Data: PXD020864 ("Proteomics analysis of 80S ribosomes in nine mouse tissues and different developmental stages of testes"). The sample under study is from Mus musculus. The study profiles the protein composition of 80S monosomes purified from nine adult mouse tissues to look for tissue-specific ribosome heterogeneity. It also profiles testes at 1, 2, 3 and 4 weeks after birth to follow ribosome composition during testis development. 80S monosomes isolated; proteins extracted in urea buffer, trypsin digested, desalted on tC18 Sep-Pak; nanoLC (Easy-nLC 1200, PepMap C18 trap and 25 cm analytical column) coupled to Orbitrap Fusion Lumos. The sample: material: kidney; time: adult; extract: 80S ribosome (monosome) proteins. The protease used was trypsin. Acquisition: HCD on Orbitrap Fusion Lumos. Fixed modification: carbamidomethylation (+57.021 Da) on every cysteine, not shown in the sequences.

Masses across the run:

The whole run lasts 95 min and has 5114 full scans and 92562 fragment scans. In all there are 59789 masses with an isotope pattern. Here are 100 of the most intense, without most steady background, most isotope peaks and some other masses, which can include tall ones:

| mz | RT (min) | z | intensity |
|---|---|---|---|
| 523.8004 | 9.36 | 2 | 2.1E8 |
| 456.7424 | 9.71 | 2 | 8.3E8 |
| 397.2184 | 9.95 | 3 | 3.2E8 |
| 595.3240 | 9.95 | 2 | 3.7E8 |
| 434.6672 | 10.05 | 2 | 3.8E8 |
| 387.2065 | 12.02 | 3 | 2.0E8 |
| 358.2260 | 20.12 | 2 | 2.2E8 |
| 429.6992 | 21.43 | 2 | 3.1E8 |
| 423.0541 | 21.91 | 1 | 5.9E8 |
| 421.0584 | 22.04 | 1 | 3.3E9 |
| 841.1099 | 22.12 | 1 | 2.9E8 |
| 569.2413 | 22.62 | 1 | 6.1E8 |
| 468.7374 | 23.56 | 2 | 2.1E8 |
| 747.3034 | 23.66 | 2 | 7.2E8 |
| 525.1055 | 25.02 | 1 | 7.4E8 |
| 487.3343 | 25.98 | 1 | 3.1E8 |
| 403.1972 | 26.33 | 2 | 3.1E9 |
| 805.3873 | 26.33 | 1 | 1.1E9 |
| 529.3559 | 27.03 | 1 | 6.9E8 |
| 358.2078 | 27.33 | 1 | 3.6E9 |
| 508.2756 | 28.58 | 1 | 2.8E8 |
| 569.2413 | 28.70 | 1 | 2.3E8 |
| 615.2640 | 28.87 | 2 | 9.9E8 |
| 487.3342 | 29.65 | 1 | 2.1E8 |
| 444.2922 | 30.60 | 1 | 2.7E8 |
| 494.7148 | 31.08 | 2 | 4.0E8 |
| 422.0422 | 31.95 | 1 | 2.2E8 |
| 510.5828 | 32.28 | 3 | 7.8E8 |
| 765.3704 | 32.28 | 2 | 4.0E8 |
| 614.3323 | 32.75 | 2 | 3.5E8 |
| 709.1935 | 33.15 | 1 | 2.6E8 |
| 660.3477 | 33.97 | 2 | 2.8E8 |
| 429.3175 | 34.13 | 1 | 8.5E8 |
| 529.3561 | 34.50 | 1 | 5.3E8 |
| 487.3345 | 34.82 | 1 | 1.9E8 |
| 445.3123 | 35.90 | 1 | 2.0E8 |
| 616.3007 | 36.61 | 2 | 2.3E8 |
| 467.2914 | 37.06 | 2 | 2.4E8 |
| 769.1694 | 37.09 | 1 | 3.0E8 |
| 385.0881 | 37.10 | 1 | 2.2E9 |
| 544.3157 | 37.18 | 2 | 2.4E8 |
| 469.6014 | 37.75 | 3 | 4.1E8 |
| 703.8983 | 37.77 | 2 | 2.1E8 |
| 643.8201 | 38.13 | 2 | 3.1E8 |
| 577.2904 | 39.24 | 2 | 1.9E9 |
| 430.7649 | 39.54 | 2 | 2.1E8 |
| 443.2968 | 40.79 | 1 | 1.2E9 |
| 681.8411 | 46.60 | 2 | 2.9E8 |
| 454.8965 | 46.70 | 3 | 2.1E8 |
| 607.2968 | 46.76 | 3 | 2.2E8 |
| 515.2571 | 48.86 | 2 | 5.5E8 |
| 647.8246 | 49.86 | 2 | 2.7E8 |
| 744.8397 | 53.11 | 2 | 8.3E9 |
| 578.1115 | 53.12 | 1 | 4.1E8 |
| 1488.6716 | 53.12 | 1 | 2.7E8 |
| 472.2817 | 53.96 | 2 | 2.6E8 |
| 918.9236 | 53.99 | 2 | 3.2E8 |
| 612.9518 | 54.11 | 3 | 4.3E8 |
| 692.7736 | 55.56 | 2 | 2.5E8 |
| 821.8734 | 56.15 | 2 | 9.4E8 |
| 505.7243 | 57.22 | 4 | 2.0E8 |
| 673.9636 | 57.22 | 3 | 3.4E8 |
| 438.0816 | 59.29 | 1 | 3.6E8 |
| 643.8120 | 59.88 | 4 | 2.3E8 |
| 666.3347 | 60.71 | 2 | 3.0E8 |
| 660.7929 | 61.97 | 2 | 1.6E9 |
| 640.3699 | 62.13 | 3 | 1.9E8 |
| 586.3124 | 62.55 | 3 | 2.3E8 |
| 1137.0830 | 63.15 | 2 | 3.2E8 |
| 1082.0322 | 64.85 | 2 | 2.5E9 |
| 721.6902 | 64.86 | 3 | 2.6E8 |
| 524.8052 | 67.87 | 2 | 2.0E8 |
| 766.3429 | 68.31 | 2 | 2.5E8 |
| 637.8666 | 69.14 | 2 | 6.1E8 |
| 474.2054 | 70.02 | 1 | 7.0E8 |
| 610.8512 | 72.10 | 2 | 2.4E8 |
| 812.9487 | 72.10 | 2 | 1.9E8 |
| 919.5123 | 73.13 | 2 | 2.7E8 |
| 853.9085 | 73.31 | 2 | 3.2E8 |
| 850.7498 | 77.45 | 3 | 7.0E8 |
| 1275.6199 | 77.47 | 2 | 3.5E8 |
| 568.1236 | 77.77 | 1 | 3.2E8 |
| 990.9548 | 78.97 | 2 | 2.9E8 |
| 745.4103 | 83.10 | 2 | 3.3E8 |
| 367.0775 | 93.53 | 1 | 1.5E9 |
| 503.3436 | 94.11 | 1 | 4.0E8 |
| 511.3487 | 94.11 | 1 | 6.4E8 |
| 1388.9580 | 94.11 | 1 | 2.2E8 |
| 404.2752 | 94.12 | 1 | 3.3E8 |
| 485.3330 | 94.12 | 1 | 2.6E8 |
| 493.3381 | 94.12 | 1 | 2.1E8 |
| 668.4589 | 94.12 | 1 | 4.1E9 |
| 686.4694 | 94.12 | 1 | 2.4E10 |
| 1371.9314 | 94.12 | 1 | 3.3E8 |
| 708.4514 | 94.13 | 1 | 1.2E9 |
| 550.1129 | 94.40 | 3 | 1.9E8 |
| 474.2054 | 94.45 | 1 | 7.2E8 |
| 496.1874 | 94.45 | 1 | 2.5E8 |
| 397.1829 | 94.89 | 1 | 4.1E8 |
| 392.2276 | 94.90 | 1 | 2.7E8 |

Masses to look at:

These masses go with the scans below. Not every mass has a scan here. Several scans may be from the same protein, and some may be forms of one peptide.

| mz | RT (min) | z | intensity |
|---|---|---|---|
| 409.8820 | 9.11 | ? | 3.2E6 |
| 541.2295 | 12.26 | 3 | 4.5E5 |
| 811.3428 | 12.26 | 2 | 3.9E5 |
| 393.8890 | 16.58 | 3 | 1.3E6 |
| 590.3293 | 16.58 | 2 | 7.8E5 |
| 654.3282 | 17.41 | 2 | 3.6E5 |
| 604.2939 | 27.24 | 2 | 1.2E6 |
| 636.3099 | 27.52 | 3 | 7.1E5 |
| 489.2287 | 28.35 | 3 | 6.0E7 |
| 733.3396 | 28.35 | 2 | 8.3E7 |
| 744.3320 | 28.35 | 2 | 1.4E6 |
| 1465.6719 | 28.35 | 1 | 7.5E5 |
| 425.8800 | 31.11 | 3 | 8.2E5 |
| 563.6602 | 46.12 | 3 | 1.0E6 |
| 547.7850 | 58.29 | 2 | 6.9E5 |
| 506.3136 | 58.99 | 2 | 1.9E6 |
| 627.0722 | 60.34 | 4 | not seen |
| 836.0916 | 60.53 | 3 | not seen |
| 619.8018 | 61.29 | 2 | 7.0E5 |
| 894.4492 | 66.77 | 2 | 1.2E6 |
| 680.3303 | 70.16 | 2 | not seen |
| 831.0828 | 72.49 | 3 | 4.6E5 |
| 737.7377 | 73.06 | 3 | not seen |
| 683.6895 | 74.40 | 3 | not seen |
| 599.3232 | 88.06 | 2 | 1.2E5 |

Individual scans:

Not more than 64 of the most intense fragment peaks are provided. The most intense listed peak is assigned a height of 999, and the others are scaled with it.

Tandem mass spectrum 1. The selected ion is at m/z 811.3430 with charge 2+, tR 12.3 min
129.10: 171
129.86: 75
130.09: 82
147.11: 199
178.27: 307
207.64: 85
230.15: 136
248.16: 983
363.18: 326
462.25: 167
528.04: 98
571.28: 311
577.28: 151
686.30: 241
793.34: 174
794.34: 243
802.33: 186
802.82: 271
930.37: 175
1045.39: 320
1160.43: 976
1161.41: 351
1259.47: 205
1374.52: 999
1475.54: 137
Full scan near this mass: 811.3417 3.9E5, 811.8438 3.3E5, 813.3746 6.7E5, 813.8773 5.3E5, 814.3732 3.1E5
Top hit: RVAEDDEDDDVDTK (0.99)
What each peak is: y1-H2O at 129.10 | y1-NH3 at 130.09 | y1 at 147.11 | y2-H2O at 230.15 | y2 at 248.16 | y3 at 363.18 | y4 at 462.25 | b5 at 571.28 | y5 at 577.28 | b6 at 686.30 | parent-H2O(2+) at 802.33 | parent-NH3(2+) at 802.82 | b8 at 930.37 | b9 at 1045.39 | b10 at 1160.43 | b11 at 1259.47 | b12 at 1374.52 | b13 at 1475.54

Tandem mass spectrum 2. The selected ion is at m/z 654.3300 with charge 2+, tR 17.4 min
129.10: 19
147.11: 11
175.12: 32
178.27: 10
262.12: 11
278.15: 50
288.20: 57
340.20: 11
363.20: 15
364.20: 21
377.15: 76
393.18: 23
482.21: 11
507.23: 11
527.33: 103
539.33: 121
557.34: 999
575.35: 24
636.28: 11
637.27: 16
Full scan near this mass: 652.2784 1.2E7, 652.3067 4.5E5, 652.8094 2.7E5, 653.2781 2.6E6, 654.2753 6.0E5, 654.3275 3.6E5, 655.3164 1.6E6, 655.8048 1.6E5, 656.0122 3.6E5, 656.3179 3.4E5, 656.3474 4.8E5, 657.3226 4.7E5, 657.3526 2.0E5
Top hit: KEETTVEVNMK (0.60)
What each peak is: y1-H2O at 129.10 | y1 at 147.11 | y2 at 278.15

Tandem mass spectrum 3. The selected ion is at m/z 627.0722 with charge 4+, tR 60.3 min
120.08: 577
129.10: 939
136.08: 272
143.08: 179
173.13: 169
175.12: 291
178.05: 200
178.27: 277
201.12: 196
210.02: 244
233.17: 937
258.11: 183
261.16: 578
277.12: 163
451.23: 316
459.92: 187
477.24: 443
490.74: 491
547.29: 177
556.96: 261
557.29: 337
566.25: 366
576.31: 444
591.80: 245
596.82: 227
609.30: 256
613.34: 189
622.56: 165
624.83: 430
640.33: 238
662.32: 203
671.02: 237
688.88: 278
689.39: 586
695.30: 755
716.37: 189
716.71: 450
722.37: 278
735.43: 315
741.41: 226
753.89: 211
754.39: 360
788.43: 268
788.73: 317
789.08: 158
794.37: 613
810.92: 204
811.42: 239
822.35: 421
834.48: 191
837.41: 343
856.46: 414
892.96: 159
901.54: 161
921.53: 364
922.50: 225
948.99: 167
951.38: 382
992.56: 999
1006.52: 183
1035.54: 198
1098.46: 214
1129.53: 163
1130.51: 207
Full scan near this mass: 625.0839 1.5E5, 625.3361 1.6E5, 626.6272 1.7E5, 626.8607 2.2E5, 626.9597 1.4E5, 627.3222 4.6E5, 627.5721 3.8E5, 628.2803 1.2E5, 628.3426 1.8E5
Top hit: AADTHLIDYEKGGVLKVEDFER (0.99)
What each peak is: imm F at 120.08 | imm Y at 136.08 | b2 at 143.08 | y1 at 175.12 | b3 at 258.11 | y3 at 451.23 | y14(3+) at 556.96 | y14(3+) M+1 at 557.29 | y4 at 566.25 | b6 at 609.30 | parent-H2O(4+) at 622.56 | y11(2+) at 624.83 | y12(2+) at 688.88 | y5 at 695.30 | y18(3+) at 716.37 | y18(3+) M+1 at 716.71 | b7 at 722.37 | y6 at 794.37 | b8 at 837.41 | b16(2+) at 856.46 | y16(2+) at 948.99 | y8 at 1035.54 | b10 at 1129.53

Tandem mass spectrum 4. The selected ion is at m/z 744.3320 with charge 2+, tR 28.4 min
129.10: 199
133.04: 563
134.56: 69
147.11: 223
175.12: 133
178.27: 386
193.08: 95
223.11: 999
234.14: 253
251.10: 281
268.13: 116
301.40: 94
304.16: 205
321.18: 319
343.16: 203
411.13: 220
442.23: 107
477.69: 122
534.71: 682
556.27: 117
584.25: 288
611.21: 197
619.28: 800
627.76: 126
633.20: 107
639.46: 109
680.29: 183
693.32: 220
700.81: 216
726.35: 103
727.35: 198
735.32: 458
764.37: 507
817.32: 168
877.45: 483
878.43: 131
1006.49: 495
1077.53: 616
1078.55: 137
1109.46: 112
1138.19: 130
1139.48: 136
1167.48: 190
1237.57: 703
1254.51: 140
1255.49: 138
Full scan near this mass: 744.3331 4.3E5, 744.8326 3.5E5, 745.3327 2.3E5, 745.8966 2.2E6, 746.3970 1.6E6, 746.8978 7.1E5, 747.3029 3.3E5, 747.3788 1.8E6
Top hit: no peptide assigned

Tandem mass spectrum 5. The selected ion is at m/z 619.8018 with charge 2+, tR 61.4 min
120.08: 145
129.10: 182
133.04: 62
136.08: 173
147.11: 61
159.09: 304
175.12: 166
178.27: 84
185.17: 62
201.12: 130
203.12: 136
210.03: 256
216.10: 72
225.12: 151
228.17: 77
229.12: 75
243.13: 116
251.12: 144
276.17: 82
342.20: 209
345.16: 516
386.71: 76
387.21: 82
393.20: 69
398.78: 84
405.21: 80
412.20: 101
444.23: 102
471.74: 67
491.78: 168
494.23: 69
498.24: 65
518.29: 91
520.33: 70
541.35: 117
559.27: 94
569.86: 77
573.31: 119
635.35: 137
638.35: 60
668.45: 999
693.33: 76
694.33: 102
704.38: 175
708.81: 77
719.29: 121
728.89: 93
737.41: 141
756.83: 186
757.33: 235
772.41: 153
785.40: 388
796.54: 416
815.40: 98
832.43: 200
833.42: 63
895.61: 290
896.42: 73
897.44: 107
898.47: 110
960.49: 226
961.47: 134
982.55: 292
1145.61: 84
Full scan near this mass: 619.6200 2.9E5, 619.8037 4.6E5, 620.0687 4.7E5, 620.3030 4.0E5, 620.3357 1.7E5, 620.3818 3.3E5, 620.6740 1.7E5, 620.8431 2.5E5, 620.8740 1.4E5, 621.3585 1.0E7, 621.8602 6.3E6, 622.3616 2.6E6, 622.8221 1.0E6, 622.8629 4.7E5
Top hit: FMQQWLETR (0.99)
What each peak is: imm F at 120.08 | imm W at 159.09 | y1 at 175.12 | a2 at 251.12 | y2 at 276.17 | y3 at 405.21 | y7-H2O(2+) at 471.74 | y4 at 518.29 | y5 at 704.38 | y6-NH3 at 815.40 | y6 at 832.43 | y7 at 960.49

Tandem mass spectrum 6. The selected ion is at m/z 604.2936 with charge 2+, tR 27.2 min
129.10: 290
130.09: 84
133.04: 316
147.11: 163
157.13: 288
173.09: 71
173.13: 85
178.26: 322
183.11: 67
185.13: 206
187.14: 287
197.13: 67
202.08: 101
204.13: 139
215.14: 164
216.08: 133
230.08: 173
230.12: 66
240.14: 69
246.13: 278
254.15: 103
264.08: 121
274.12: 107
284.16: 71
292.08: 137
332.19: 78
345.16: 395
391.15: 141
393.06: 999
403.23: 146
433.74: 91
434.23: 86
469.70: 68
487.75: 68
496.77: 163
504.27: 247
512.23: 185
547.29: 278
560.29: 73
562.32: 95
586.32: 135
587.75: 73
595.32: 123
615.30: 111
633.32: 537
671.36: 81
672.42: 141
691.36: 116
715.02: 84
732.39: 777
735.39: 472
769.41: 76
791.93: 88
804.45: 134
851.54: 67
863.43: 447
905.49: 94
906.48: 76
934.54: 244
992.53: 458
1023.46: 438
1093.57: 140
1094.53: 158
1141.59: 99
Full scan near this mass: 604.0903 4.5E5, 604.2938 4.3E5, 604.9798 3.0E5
Top hit: LACMVETAQGK (0.99)
What each peak is: y1-H2O at 129.10 | y1-NH3 at 130.09 | imm C(cam) at 133.04 | y1 at 147.11 | a2 at 157.13 | b2 at 185.13 | y2 at 204.13 | y3 at 332.19 | b3 at 345.16 | internal CMV at 391.15 | y4 at 403.23 | y5 at 504.27 | y9(2+) at 512.23 | y6-H2O at 615.30 | y6 at 633.32 | y7 at 732.39 | y8 at 863.43 | y9 at 1023.46

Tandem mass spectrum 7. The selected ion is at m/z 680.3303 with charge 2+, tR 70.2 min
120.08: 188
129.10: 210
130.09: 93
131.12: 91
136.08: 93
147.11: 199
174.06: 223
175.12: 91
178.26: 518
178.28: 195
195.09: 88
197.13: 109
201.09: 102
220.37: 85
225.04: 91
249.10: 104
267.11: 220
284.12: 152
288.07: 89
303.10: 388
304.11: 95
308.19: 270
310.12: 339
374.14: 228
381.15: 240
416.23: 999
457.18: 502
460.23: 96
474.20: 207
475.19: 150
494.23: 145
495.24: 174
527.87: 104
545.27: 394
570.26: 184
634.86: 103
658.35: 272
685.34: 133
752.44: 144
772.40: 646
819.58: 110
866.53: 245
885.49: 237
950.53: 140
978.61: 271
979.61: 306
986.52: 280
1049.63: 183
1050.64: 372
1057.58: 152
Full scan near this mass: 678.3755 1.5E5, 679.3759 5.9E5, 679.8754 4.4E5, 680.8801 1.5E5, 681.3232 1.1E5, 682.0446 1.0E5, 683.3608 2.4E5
Top hit: [+42.0106]-MEATLNLEPSGR (0.99)
What each peak is: b1 at 174.06 | y1 at 175.12 | internal EA at 201.09 | b2 at 303.10 | b3 at 374.14 | y4 at 416.23 | b4-H2O at 457.18 | b4 at 475.19 | y5 at 545.27 | b5-H2O at 570.26 | y6 at 658.35 | y7 at 772.40 | y8 at 885.49 | y9 at 986.52 | y10 at 1057.58

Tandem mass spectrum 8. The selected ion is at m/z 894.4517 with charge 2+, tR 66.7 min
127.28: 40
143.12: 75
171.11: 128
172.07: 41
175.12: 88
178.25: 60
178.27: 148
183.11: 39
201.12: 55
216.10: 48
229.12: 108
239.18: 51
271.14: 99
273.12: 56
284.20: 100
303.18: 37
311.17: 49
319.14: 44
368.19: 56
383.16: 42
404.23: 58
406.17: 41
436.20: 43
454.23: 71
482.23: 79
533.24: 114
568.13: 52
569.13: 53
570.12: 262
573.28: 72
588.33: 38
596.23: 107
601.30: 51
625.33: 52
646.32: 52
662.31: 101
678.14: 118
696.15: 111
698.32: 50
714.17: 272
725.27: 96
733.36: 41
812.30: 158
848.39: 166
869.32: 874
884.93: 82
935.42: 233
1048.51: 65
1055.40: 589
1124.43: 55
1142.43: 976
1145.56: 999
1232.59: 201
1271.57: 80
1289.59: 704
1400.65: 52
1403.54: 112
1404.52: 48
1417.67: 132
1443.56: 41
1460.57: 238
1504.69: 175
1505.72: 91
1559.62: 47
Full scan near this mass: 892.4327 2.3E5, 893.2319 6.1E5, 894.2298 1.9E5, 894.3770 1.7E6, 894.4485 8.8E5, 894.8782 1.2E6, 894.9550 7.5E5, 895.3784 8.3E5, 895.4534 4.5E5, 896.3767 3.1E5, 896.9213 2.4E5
Top hit: GLLSQGSPLSWEETQR (0.99)
What each peak is: a2 at 143.12 | b2 at 171.11 | y1 at 175.12 | internal SQG at 273.12 | b3 at 284.20 | y2 at 303.18 | y3 at 404.23 | y9(2+) at 573.28 | b7-H2O at 625.33 | y5 at 662.31 | y6 at 848.39 | y7 at 935.42 | y8 at 1048.51 | y9 at 1145.56 | y10 at 1232.59 | y12-NH3 at 1400.65 | y12 at 1417.67 | y13 at 1504.69
Probably mixed in: LDVGNFSWGSECCTR/2 at m/z 894.38, with b2 at 229.12 | y3 at 436.20 | y4 at 596.23 | b6 at 646.32 | y5 at 725.27 | b7 at 733.36 | y6 at 812.30 | y7 at 869.32 | y8 at 1055.40 | y9 at 1142.43 | y12 at 1460.57

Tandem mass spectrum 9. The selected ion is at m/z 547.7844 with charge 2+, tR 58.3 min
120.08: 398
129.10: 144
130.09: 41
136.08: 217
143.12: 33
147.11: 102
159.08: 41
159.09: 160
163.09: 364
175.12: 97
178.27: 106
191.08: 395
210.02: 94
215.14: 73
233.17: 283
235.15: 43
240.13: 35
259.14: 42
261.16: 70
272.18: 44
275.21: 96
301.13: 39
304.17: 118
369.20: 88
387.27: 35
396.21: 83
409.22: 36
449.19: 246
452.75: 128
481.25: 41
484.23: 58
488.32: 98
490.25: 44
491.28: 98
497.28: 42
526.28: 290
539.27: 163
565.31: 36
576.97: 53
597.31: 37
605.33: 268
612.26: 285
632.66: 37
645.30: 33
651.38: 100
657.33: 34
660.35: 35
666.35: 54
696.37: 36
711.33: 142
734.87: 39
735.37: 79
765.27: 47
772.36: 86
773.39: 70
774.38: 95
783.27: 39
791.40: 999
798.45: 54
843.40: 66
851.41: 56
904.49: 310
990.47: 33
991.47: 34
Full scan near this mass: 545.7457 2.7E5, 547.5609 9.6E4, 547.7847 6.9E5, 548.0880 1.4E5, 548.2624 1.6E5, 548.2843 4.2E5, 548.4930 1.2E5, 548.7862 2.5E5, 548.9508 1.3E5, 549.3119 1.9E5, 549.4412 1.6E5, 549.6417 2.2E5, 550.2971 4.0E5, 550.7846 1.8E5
Top hit: [+43.0058]-FIWNSEKK (0.85)
What each peak is: imm F at 120.08 | y1-H2O at 129.10 | y1-NH3 at 130.09 | y1 at 147.11 | imm W at 159.09 | a1 at 163.09 | b1 at 191.08 | y2 at 275.21 | internal WN at 301.13 | b2 at 304.17 | y6(2+) at 396.21 | y7(2+) at 452.75 | y4 at 491.28 | parent-NH3(2+) at 539.27 | y5 at 605.33 | y6-H2O at 773.39 | y6-NH3 at 774.38 | y6 at 791.40 | y7 at 904.49

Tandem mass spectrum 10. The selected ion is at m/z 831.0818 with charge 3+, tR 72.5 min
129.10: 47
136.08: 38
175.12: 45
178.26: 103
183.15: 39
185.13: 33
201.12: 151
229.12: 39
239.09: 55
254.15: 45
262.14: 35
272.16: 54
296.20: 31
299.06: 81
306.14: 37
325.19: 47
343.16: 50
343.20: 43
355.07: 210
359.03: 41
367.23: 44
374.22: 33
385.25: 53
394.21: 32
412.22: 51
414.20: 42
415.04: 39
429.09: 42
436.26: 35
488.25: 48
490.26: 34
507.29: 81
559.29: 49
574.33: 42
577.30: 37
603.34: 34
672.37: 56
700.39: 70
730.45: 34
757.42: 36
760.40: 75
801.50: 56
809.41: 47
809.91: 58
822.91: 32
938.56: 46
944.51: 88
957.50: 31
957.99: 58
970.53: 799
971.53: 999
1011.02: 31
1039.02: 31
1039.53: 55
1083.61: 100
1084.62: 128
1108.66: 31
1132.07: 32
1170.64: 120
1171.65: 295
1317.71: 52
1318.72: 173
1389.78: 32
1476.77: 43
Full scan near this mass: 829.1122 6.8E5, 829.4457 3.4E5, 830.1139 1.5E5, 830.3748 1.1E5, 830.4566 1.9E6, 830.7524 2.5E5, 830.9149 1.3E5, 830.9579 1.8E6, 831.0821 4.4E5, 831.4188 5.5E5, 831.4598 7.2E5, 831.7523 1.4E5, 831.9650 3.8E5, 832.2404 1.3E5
Top hit: DINAYN[+0.9840]GETPTEKLPFPIIDDK (0.50); or DINAYNGETPTEKLPFPIIDDK with an M+1 precursor (0.10)
A deamidated peptide is hard to tell from a heavier isotope of the unmodified one.
What each peak is, assuming the first: y1-H2O at 129.10 | imm Y at 136.08 | a2 at 201.12 | b2 at 229.12 | y2 at 262.14 | b3 at 343.16 | b4 at 414.20 | y5 at 603.34 | y6 at 700.39 | y8 at 944.51 | y17(2+) at 957.99 | y18(2+) at 1039.53 | y20(2+) at 1132.07

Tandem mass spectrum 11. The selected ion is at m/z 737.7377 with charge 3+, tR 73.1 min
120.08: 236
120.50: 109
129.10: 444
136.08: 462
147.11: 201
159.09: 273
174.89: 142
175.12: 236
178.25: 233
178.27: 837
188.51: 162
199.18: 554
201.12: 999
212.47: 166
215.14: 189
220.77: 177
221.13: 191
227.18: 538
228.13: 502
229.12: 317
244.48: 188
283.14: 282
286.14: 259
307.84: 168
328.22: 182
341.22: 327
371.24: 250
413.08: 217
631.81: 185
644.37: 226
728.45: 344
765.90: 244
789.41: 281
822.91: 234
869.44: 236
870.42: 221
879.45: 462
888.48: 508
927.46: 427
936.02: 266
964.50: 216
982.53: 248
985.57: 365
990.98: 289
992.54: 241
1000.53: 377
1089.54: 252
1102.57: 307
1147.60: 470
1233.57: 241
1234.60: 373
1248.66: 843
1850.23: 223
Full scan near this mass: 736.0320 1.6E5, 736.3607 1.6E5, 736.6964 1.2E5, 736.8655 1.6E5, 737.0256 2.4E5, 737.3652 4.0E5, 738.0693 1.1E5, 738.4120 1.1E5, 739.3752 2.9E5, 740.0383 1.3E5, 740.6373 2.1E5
Top hit: VQLLLNGGDVLETLQEKGER (0.90)
What each peak is: y1 at 175.12 | b2 at 228.13 | b3 at 341.22 | y14(2+) at 765.90 | y15(2+) at 822.91 | y16(2+) at 879.45 | y18(2+) at 992.54 | y9 at 1089.54

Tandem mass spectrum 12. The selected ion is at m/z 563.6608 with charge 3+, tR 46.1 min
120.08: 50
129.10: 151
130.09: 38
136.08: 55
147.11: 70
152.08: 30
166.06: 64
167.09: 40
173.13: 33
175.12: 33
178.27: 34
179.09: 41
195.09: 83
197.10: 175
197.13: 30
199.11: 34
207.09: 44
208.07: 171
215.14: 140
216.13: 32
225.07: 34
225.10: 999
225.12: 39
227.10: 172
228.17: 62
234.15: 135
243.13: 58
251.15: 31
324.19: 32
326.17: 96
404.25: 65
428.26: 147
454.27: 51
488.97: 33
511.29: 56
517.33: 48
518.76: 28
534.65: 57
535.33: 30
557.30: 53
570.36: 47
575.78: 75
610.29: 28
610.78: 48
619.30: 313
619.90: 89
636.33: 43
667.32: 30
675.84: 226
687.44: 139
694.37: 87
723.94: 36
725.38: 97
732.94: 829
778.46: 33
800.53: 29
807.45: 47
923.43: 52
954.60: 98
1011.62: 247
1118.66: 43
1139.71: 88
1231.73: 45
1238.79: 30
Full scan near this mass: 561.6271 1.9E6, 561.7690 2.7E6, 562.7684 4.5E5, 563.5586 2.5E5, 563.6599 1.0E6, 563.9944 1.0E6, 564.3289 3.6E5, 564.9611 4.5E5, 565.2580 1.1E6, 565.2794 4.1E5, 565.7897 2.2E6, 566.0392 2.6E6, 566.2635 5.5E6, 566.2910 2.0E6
Top hit: SHPEVKGPGIGLLGISK (0.99)
What each peak is: y1-H2O at 129.10 | y1-NH3 at 130.09 | y1 at 147.11 | a2 at 197.10 | internal PE-CO at 199.11 | b2-H2O at 207.09 | y2-H2O at 216.13 | b2 at 225.10 | internal PE at 227.10 | internal VK at 228.17 | y2 at 234.15 | internal PEV at 326.17 | y4 at 404.25 | internal PEVK at 454.27 | y15(3+) at 488.97 | internal PEVKG at 511.29 | y5 at 517.33 | y16(3+) at 534.65 | y12(2+) at 570.36 | y13(2+) at 619.90 | y7 at 687.44 | y15-H2O(2+) at 723.94 | y15(2+) at 732.94 | y8 at 800.53 | y10 at 954.60 | y11 at 1011.62 | y12 at 1139.71 | y13 at 1238.79

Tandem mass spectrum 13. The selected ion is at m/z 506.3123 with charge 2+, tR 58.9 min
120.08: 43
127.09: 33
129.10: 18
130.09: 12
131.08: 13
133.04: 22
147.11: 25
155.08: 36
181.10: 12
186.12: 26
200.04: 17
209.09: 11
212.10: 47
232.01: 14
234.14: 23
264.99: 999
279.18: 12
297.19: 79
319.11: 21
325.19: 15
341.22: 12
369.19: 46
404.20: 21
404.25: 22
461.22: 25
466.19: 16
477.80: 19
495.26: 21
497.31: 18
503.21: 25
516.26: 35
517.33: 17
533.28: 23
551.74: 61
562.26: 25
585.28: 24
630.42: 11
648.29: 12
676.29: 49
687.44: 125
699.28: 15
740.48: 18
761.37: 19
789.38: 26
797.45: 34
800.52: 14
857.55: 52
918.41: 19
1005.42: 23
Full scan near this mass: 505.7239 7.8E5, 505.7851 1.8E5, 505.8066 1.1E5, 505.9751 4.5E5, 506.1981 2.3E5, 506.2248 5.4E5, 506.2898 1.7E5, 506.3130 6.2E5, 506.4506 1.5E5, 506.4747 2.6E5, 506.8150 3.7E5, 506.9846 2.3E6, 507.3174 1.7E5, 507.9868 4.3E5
Against scan 12, this peptide measures about 677.35 Da lighter. Recurring here: scan 12's y1, y2, y4, y5, y7 and y8.
Top hit: GPGIGLLGISK (0.99)
What each peak is: a2 at 127.09 | y1-H2O at 129.10 | y1-NH3 at 130.09 | y1 at 147.11 | b2 at 155.08 | b3 at 212.10 | y2 at 234.14 | a4 at 297.19 | b4 at 325.19 | internal GIGL at 341.22 | y4 at 404.25 | y10(2+) at 477.80 | parent-H2O(2+) at 497.31 | y5 at 517.33 | y6 at 630.42 | y7 at 687.44 | y8 at 800.52 | y9 at 857.55

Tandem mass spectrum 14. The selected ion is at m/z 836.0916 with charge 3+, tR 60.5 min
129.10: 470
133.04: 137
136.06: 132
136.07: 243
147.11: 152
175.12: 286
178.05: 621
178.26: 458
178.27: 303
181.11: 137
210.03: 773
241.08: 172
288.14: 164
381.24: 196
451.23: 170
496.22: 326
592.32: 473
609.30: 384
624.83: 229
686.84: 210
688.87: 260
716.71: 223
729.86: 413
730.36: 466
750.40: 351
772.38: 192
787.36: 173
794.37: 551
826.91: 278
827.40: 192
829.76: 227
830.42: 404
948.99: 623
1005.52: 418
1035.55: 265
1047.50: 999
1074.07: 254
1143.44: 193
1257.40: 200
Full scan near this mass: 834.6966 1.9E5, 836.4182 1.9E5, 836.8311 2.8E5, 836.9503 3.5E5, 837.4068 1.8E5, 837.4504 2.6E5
Top hit: AADTHLIDYEKGGVLKVEDFER with an M+1 precursor (0.90)
What each peak is: imm Y at 136.07 | y1 at 175.12 | y3 at 451.23 | b5 at 496.22 | b6 at 609.30 | y11(2+) at 624.83 | y12(2+) at 688.87 | y6 at 794.37 | parent-H2O(3+) at 829.76 | y16(2+) at 948.99 | y17(2+) at 1005.52 | y8 at 1035.55 | y18(2+) at 1074.07

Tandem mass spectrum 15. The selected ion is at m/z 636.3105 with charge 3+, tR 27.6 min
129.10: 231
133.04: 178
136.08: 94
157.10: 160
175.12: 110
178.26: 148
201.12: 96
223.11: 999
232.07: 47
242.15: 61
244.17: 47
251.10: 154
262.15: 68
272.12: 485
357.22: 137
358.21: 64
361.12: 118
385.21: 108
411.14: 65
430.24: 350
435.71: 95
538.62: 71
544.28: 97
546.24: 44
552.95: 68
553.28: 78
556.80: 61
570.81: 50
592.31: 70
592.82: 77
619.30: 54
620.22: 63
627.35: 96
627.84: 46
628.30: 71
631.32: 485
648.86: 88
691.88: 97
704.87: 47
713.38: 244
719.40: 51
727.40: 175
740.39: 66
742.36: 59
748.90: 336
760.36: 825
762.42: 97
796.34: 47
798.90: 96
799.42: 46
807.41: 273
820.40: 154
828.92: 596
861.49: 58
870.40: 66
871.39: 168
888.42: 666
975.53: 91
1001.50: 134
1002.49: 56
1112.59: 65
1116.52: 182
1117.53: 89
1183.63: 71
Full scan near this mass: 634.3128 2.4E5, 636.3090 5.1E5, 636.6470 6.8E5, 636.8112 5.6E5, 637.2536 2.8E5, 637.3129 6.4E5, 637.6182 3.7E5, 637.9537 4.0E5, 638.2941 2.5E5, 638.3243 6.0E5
Top hit: SYCAEIAHNVSSK[+43.0058]NRK (0.75)
What each peak is: y1-H2O at 129.10 | imm C(cam) at 133.04 | imm Y at 136.08 | a2 at 223.11 | b2 at 251.10 | internal CAE at 361.12 | internal AEIA at 385.21 | b3 at 411.14 | y14(3+) at 552.95 | y14(3+) M+1 at 553.28 | y9(2+) at 556.80 | y10(2+) at 592.31 | y10(2+) M+1 at 592.82 | y11(2+) at 648.86 | y12-NH3(2+) at 704.87 | y12(2+) at 713.38 | y13-NH3(2+) at 740.39 | y13(2+) at 748.90 | y6 at 762.42 | y14-NH3(2+) at 820.40 | y14(2+) at 828.92 | y7 at 861.49 | y8 at 975.53 | y9 at 1112.59 | y10 at 1183.63

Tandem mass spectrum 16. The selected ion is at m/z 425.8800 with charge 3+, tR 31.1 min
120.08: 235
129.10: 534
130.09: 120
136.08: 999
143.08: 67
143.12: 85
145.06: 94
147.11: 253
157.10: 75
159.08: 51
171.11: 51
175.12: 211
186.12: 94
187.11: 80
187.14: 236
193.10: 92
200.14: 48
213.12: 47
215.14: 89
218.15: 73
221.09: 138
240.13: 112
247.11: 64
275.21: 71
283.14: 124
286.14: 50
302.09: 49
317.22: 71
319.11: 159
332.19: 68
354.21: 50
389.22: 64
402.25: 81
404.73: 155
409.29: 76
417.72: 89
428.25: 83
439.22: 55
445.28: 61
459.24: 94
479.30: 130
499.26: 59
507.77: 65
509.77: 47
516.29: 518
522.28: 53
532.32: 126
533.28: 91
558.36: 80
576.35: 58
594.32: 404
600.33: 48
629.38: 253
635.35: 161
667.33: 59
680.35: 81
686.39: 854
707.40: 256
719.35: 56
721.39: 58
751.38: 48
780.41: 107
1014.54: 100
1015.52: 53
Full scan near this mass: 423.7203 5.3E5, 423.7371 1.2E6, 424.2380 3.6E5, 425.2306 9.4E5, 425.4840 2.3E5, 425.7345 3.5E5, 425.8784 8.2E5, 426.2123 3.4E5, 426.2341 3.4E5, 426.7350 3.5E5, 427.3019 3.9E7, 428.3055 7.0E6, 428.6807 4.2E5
Top hit: AADTHLIDYEK (0.99)
What each peak is: y1-H2O at 129.10 | y1-NH3 at 130.09 | imm Y at 136.08 | b2 at 143.08 | y1 at 147.11 | y3 at 439.22 | y7(2+) at 459.24 | y8(2+) at 509.77 | y5 at 667.33 | y6 at 780.41

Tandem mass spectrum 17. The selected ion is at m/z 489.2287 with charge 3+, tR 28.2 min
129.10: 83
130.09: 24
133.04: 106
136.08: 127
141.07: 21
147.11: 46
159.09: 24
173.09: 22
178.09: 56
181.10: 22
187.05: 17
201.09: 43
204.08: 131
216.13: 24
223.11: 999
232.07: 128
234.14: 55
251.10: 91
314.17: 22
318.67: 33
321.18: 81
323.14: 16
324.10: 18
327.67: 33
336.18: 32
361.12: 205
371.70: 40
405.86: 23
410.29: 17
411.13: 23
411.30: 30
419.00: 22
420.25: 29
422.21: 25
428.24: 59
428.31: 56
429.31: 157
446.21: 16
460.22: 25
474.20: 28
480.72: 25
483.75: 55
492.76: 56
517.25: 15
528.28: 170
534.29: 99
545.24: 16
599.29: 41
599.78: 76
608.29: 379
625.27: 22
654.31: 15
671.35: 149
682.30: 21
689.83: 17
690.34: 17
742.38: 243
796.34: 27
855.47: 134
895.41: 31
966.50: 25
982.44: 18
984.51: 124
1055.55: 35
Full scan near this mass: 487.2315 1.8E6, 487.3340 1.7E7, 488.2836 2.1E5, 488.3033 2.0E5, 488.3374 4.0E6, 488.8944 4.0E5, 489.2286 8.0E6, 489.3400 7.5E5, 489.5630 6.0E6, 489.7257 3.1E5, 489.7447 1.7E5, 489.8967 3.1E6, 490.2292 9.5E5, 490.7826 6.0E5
Top hit: SYCAEIAHNVSSK (0.99)
What each peak is: y1-H2O at 129.10 | y1-NH3 at 130.09 | imm C(cam) at 133.04 | imm Y at 136.08 | y1 at 147.11 | internal AE-CO at 173.09 | internal AE at 201.09 | internal CA-CO at 204.08 | y2-H2O at 216.13 | a2 at 223.11 | internal CA at 232.07 | y2 at 234.14 | b2 at 251.10 | internal AEI at 314.17 | y3 at 321.18 | internal AHN at 323.14 | internal YC at 324.10 | y6(2+) at 336.18 | internal CAE at 361.12 | y7(2+) at 371.70 | y11(3+) at 405.86 | b3 at 411.13 | y4 at 420.25 | internal AHNV at 422.21 | y8(2+) at 428.24 | y12(3+) at 460.22 | internal CAEI at 474.20 | y9-H2O(2+) at 483.75 | y9(2+) at 492.76 | y10(2+) at 528.28 | y5 at 534.29 | y11-H2O(2+) at 599.29 | y11-NH3(2+) at 599.78 | y11(2+) at 608.29 | y6 at 671.35 | y12(2+) at 689.83 | y7 at 742.38 | y8 at 855.47 | y9-H2O at 966.50 | y9 at 984.51 | y10 at 1055.55

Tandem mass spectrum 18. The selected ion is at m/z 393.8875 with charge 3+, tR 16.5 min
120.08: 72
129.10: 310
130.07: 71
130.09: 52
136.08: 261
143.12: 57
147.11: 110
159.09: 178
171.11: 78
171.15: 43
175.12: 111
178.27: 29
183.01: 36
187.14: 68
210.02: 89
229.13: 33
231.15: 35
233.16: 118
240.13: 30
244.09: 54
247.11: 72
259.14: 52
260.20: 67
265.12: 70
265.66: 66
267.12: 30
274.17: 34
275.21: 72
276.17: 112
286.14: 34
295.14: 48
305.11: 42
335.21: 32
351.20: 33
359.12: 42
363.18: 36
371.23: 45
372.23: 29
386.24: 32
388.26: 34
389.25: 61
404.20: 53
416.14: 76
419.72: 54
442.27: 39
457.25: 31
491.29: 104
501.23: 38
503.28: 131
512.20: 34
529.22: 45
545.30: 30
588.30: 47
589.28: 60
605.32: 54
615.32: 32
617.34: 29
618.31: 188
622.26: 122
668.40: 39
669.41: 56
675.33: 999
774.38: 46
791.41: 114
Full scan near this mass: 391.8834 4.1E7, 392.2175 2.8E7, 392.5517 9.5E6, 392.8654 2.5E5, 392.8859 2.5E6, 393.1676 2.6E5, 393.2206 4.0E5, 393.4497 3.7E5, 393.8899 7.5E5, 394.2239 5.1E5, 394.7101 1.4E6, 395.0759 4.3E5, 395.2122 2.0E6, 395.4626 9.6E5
Relative to scan 9, this peptide measures about 85.09 Da heavier. Recurring here: that scan's y1, y2, y4, y5 and y6. Shifted by that mass: scan 9's b1 to 276.17 (b2 here), b2 to 389.25 (b3 here).
Top hit: KFIWNSEKK (0.99)
What each peak is: imm F at 120.08 | y1-H2O at 129.10 | y1-NH3 at 130.09 | y1 at 147.11 | imm W at 159.09 | b2-NH3 at 259.14 | y2 at 275.21 | b2 at 276.17 | b3-NH3 at 372.23 | y3-H2O at 386.24 | b3 at 389.25 | y4 at 491.29 | y5-NH3 at 588.30 | y5 at 605.32 | y6-NH3 at 774.38 | y6 at 791.41
Probably mixed in: LGDDQLK/2 at m/z 394.71, with b2 at 171.11 | y2 at 260.20 | b3 at 286.14 | y3 at 388.26 | y4 at 503.28 | b5 at 529.22 | y5 at 618.31 | y6 at 675.33

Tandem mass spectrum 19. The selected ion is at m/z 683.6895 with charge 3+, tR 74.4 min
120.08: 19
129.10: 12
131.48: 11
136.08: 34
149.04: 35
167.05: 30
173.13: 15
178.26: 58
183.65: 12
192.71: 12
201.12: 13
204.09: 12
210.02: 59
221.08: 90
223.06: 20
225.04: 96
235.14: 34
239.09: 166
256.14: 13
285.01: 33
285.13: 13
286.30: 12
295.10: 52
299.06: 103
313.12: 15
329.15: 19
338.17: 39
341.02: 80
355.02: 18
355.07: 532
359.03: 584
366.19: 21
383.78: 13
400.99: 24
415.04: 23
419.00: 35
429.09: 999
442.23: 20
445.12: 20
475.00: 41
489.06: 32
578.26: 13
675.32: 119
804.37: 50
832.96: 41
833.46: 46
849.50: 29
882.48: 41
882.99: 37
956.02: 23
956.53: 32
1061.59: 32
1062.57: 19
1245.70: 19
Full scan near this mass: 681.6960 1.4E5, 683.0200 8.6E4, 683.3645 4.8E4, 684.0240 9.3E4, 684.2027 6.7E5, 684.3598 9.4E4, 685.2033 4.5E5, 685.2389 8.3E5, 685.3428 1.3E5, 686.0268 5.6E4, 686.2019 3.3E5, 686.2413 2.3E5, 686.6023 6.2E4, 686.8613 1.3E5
Top hit: AGFPIHLLPDIAEPGSMAGR (0.90)
What each peak is: imm F at 120.08 | y7(2+) at 338.17 | y6 at 578.26 | y7 at 675.32 | y8 at 804.37 | b8 at 849.50 | b10 at 1061.59 | b12 at 1245.70

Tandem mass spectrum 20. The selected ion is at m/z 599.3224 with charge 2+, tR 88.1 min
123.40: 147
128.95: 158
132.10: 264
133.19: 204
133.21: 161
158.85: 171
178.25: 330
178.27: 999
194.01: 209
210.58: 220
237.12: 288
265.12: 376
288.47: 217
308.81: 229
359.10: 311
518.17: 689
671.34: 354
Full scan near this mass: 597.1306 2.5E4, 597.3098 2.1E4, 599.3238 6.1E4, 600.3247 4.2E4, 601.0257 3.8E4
Top hit: TYLPTFETII (0.60)
What each peak is: y1 at 132.10 | a2 at 237.12 | b2 at 265.12

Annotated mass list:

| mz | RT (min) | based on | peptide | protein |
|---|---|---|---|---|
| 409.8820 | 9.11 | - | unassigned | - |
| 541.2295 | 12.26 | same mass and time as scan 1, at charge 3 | RVAEDDEDDDVDTK | Ptma |
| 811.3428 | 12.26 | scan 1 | RVAEDDEDDDVDTK | Ptma |
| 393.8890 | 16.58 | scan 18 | KFIWNSEKK | Atp1b1 |
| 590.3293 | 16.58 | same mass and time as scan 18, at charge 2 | KFIWNSEKK | Atp1b1 |
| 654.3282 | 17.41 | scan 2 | KEETTVEVNMK (uncertain) | Dhx29, if the peptide is right |
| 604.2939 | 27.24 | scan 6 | LACMVETAQGK | Dhx29 |
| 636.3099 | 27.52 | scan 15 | SYCAEIAHNVSSK[+43.0058]NRK (uncertain) | Rpl32, if the peptide is right |
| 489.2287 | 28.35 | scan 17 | SYCAEIAHNVSSK | Rpl32 |
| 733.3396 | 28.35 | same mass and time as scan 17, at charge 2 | SYCAEIAHNVSSK | Rpl32 |
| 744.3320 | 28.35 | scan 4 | unassigned | - |
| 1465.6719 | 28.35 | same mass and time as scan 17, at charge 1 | SYCAEIAHNVSSK | Rpl32 |
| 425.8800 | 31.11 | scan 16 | AADTHLIDYEK | Entpd5 |
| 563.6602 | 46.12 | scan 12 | SHPEVKGPGIGLLGISK | Acot1 (or a close relative) |
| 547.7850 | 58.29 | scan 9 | [+43.0058]-FIWNSEKK | Atp1b1 |
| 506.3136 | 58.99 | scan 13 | GPGIGLLGISK | Acot1 (or a close relative) |
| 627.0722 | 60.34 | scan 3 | AADTHLIDYEKGGVLKVEDFER | Entpd5 |
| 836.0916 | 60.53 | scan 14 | AADTHLIDYEKGGVLKVEDFER with an M+1 precursor | Entpd5 |
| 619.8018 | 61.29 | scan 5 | FMQQWLETR | Acyp1 |
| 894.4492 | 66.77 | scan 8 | GLLSQGSPLSWEETQR | Gclc |
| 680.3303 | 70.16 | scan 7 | [+42.0106]-MEATLNLEPSGR | Acot1 |
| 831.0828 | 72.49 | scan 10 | DINAYN[+0.9840]GETPTEKLPFPIIDDK (uncertain) | Prdx6, if the peptide is right |
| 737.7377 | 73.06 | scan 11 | VQLLLNGGDVLETLQEKGER | Gclc |
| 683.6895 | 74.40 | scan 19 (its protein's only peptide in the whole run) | AGFPIHLLPDIAEPGSMAGR | Shpk (rests on one peptide) |
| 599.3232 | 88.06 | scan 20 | TYLPTFETII (uncertain) | Enpp3, if the peptide is right |

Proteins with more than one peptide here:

- Scans 3, 14 and 16: 2 peptides of Ectonucleoside triphosphate diphosphohydrolase 5 (Entpd5, Q9WUZ9). These scans cover residues 335-356 of its 427 residues.
- Scans 7, 12 and 13: 3 peptides of Acyl-coenzyme A thioesterase 1 (Acot1, O55137). These scans cover residues 1-12 and 217-233 of its 419 residues. 2 of the peptides could also come from a close relative.
- Scans 8 and 11: 2 peptides of Glutamate--cysteine ligase catalytic subunit (Gclc, P97494). These scans cover residues 2-17 and 65-84 of its 637 residues.
- Scans 9 and 18: 2 peptides of Sodium/potassium-transporting ATPase subunit beta-1 (Atp1b1, P14094). These scans cover residues 14-22 of its 304 residues.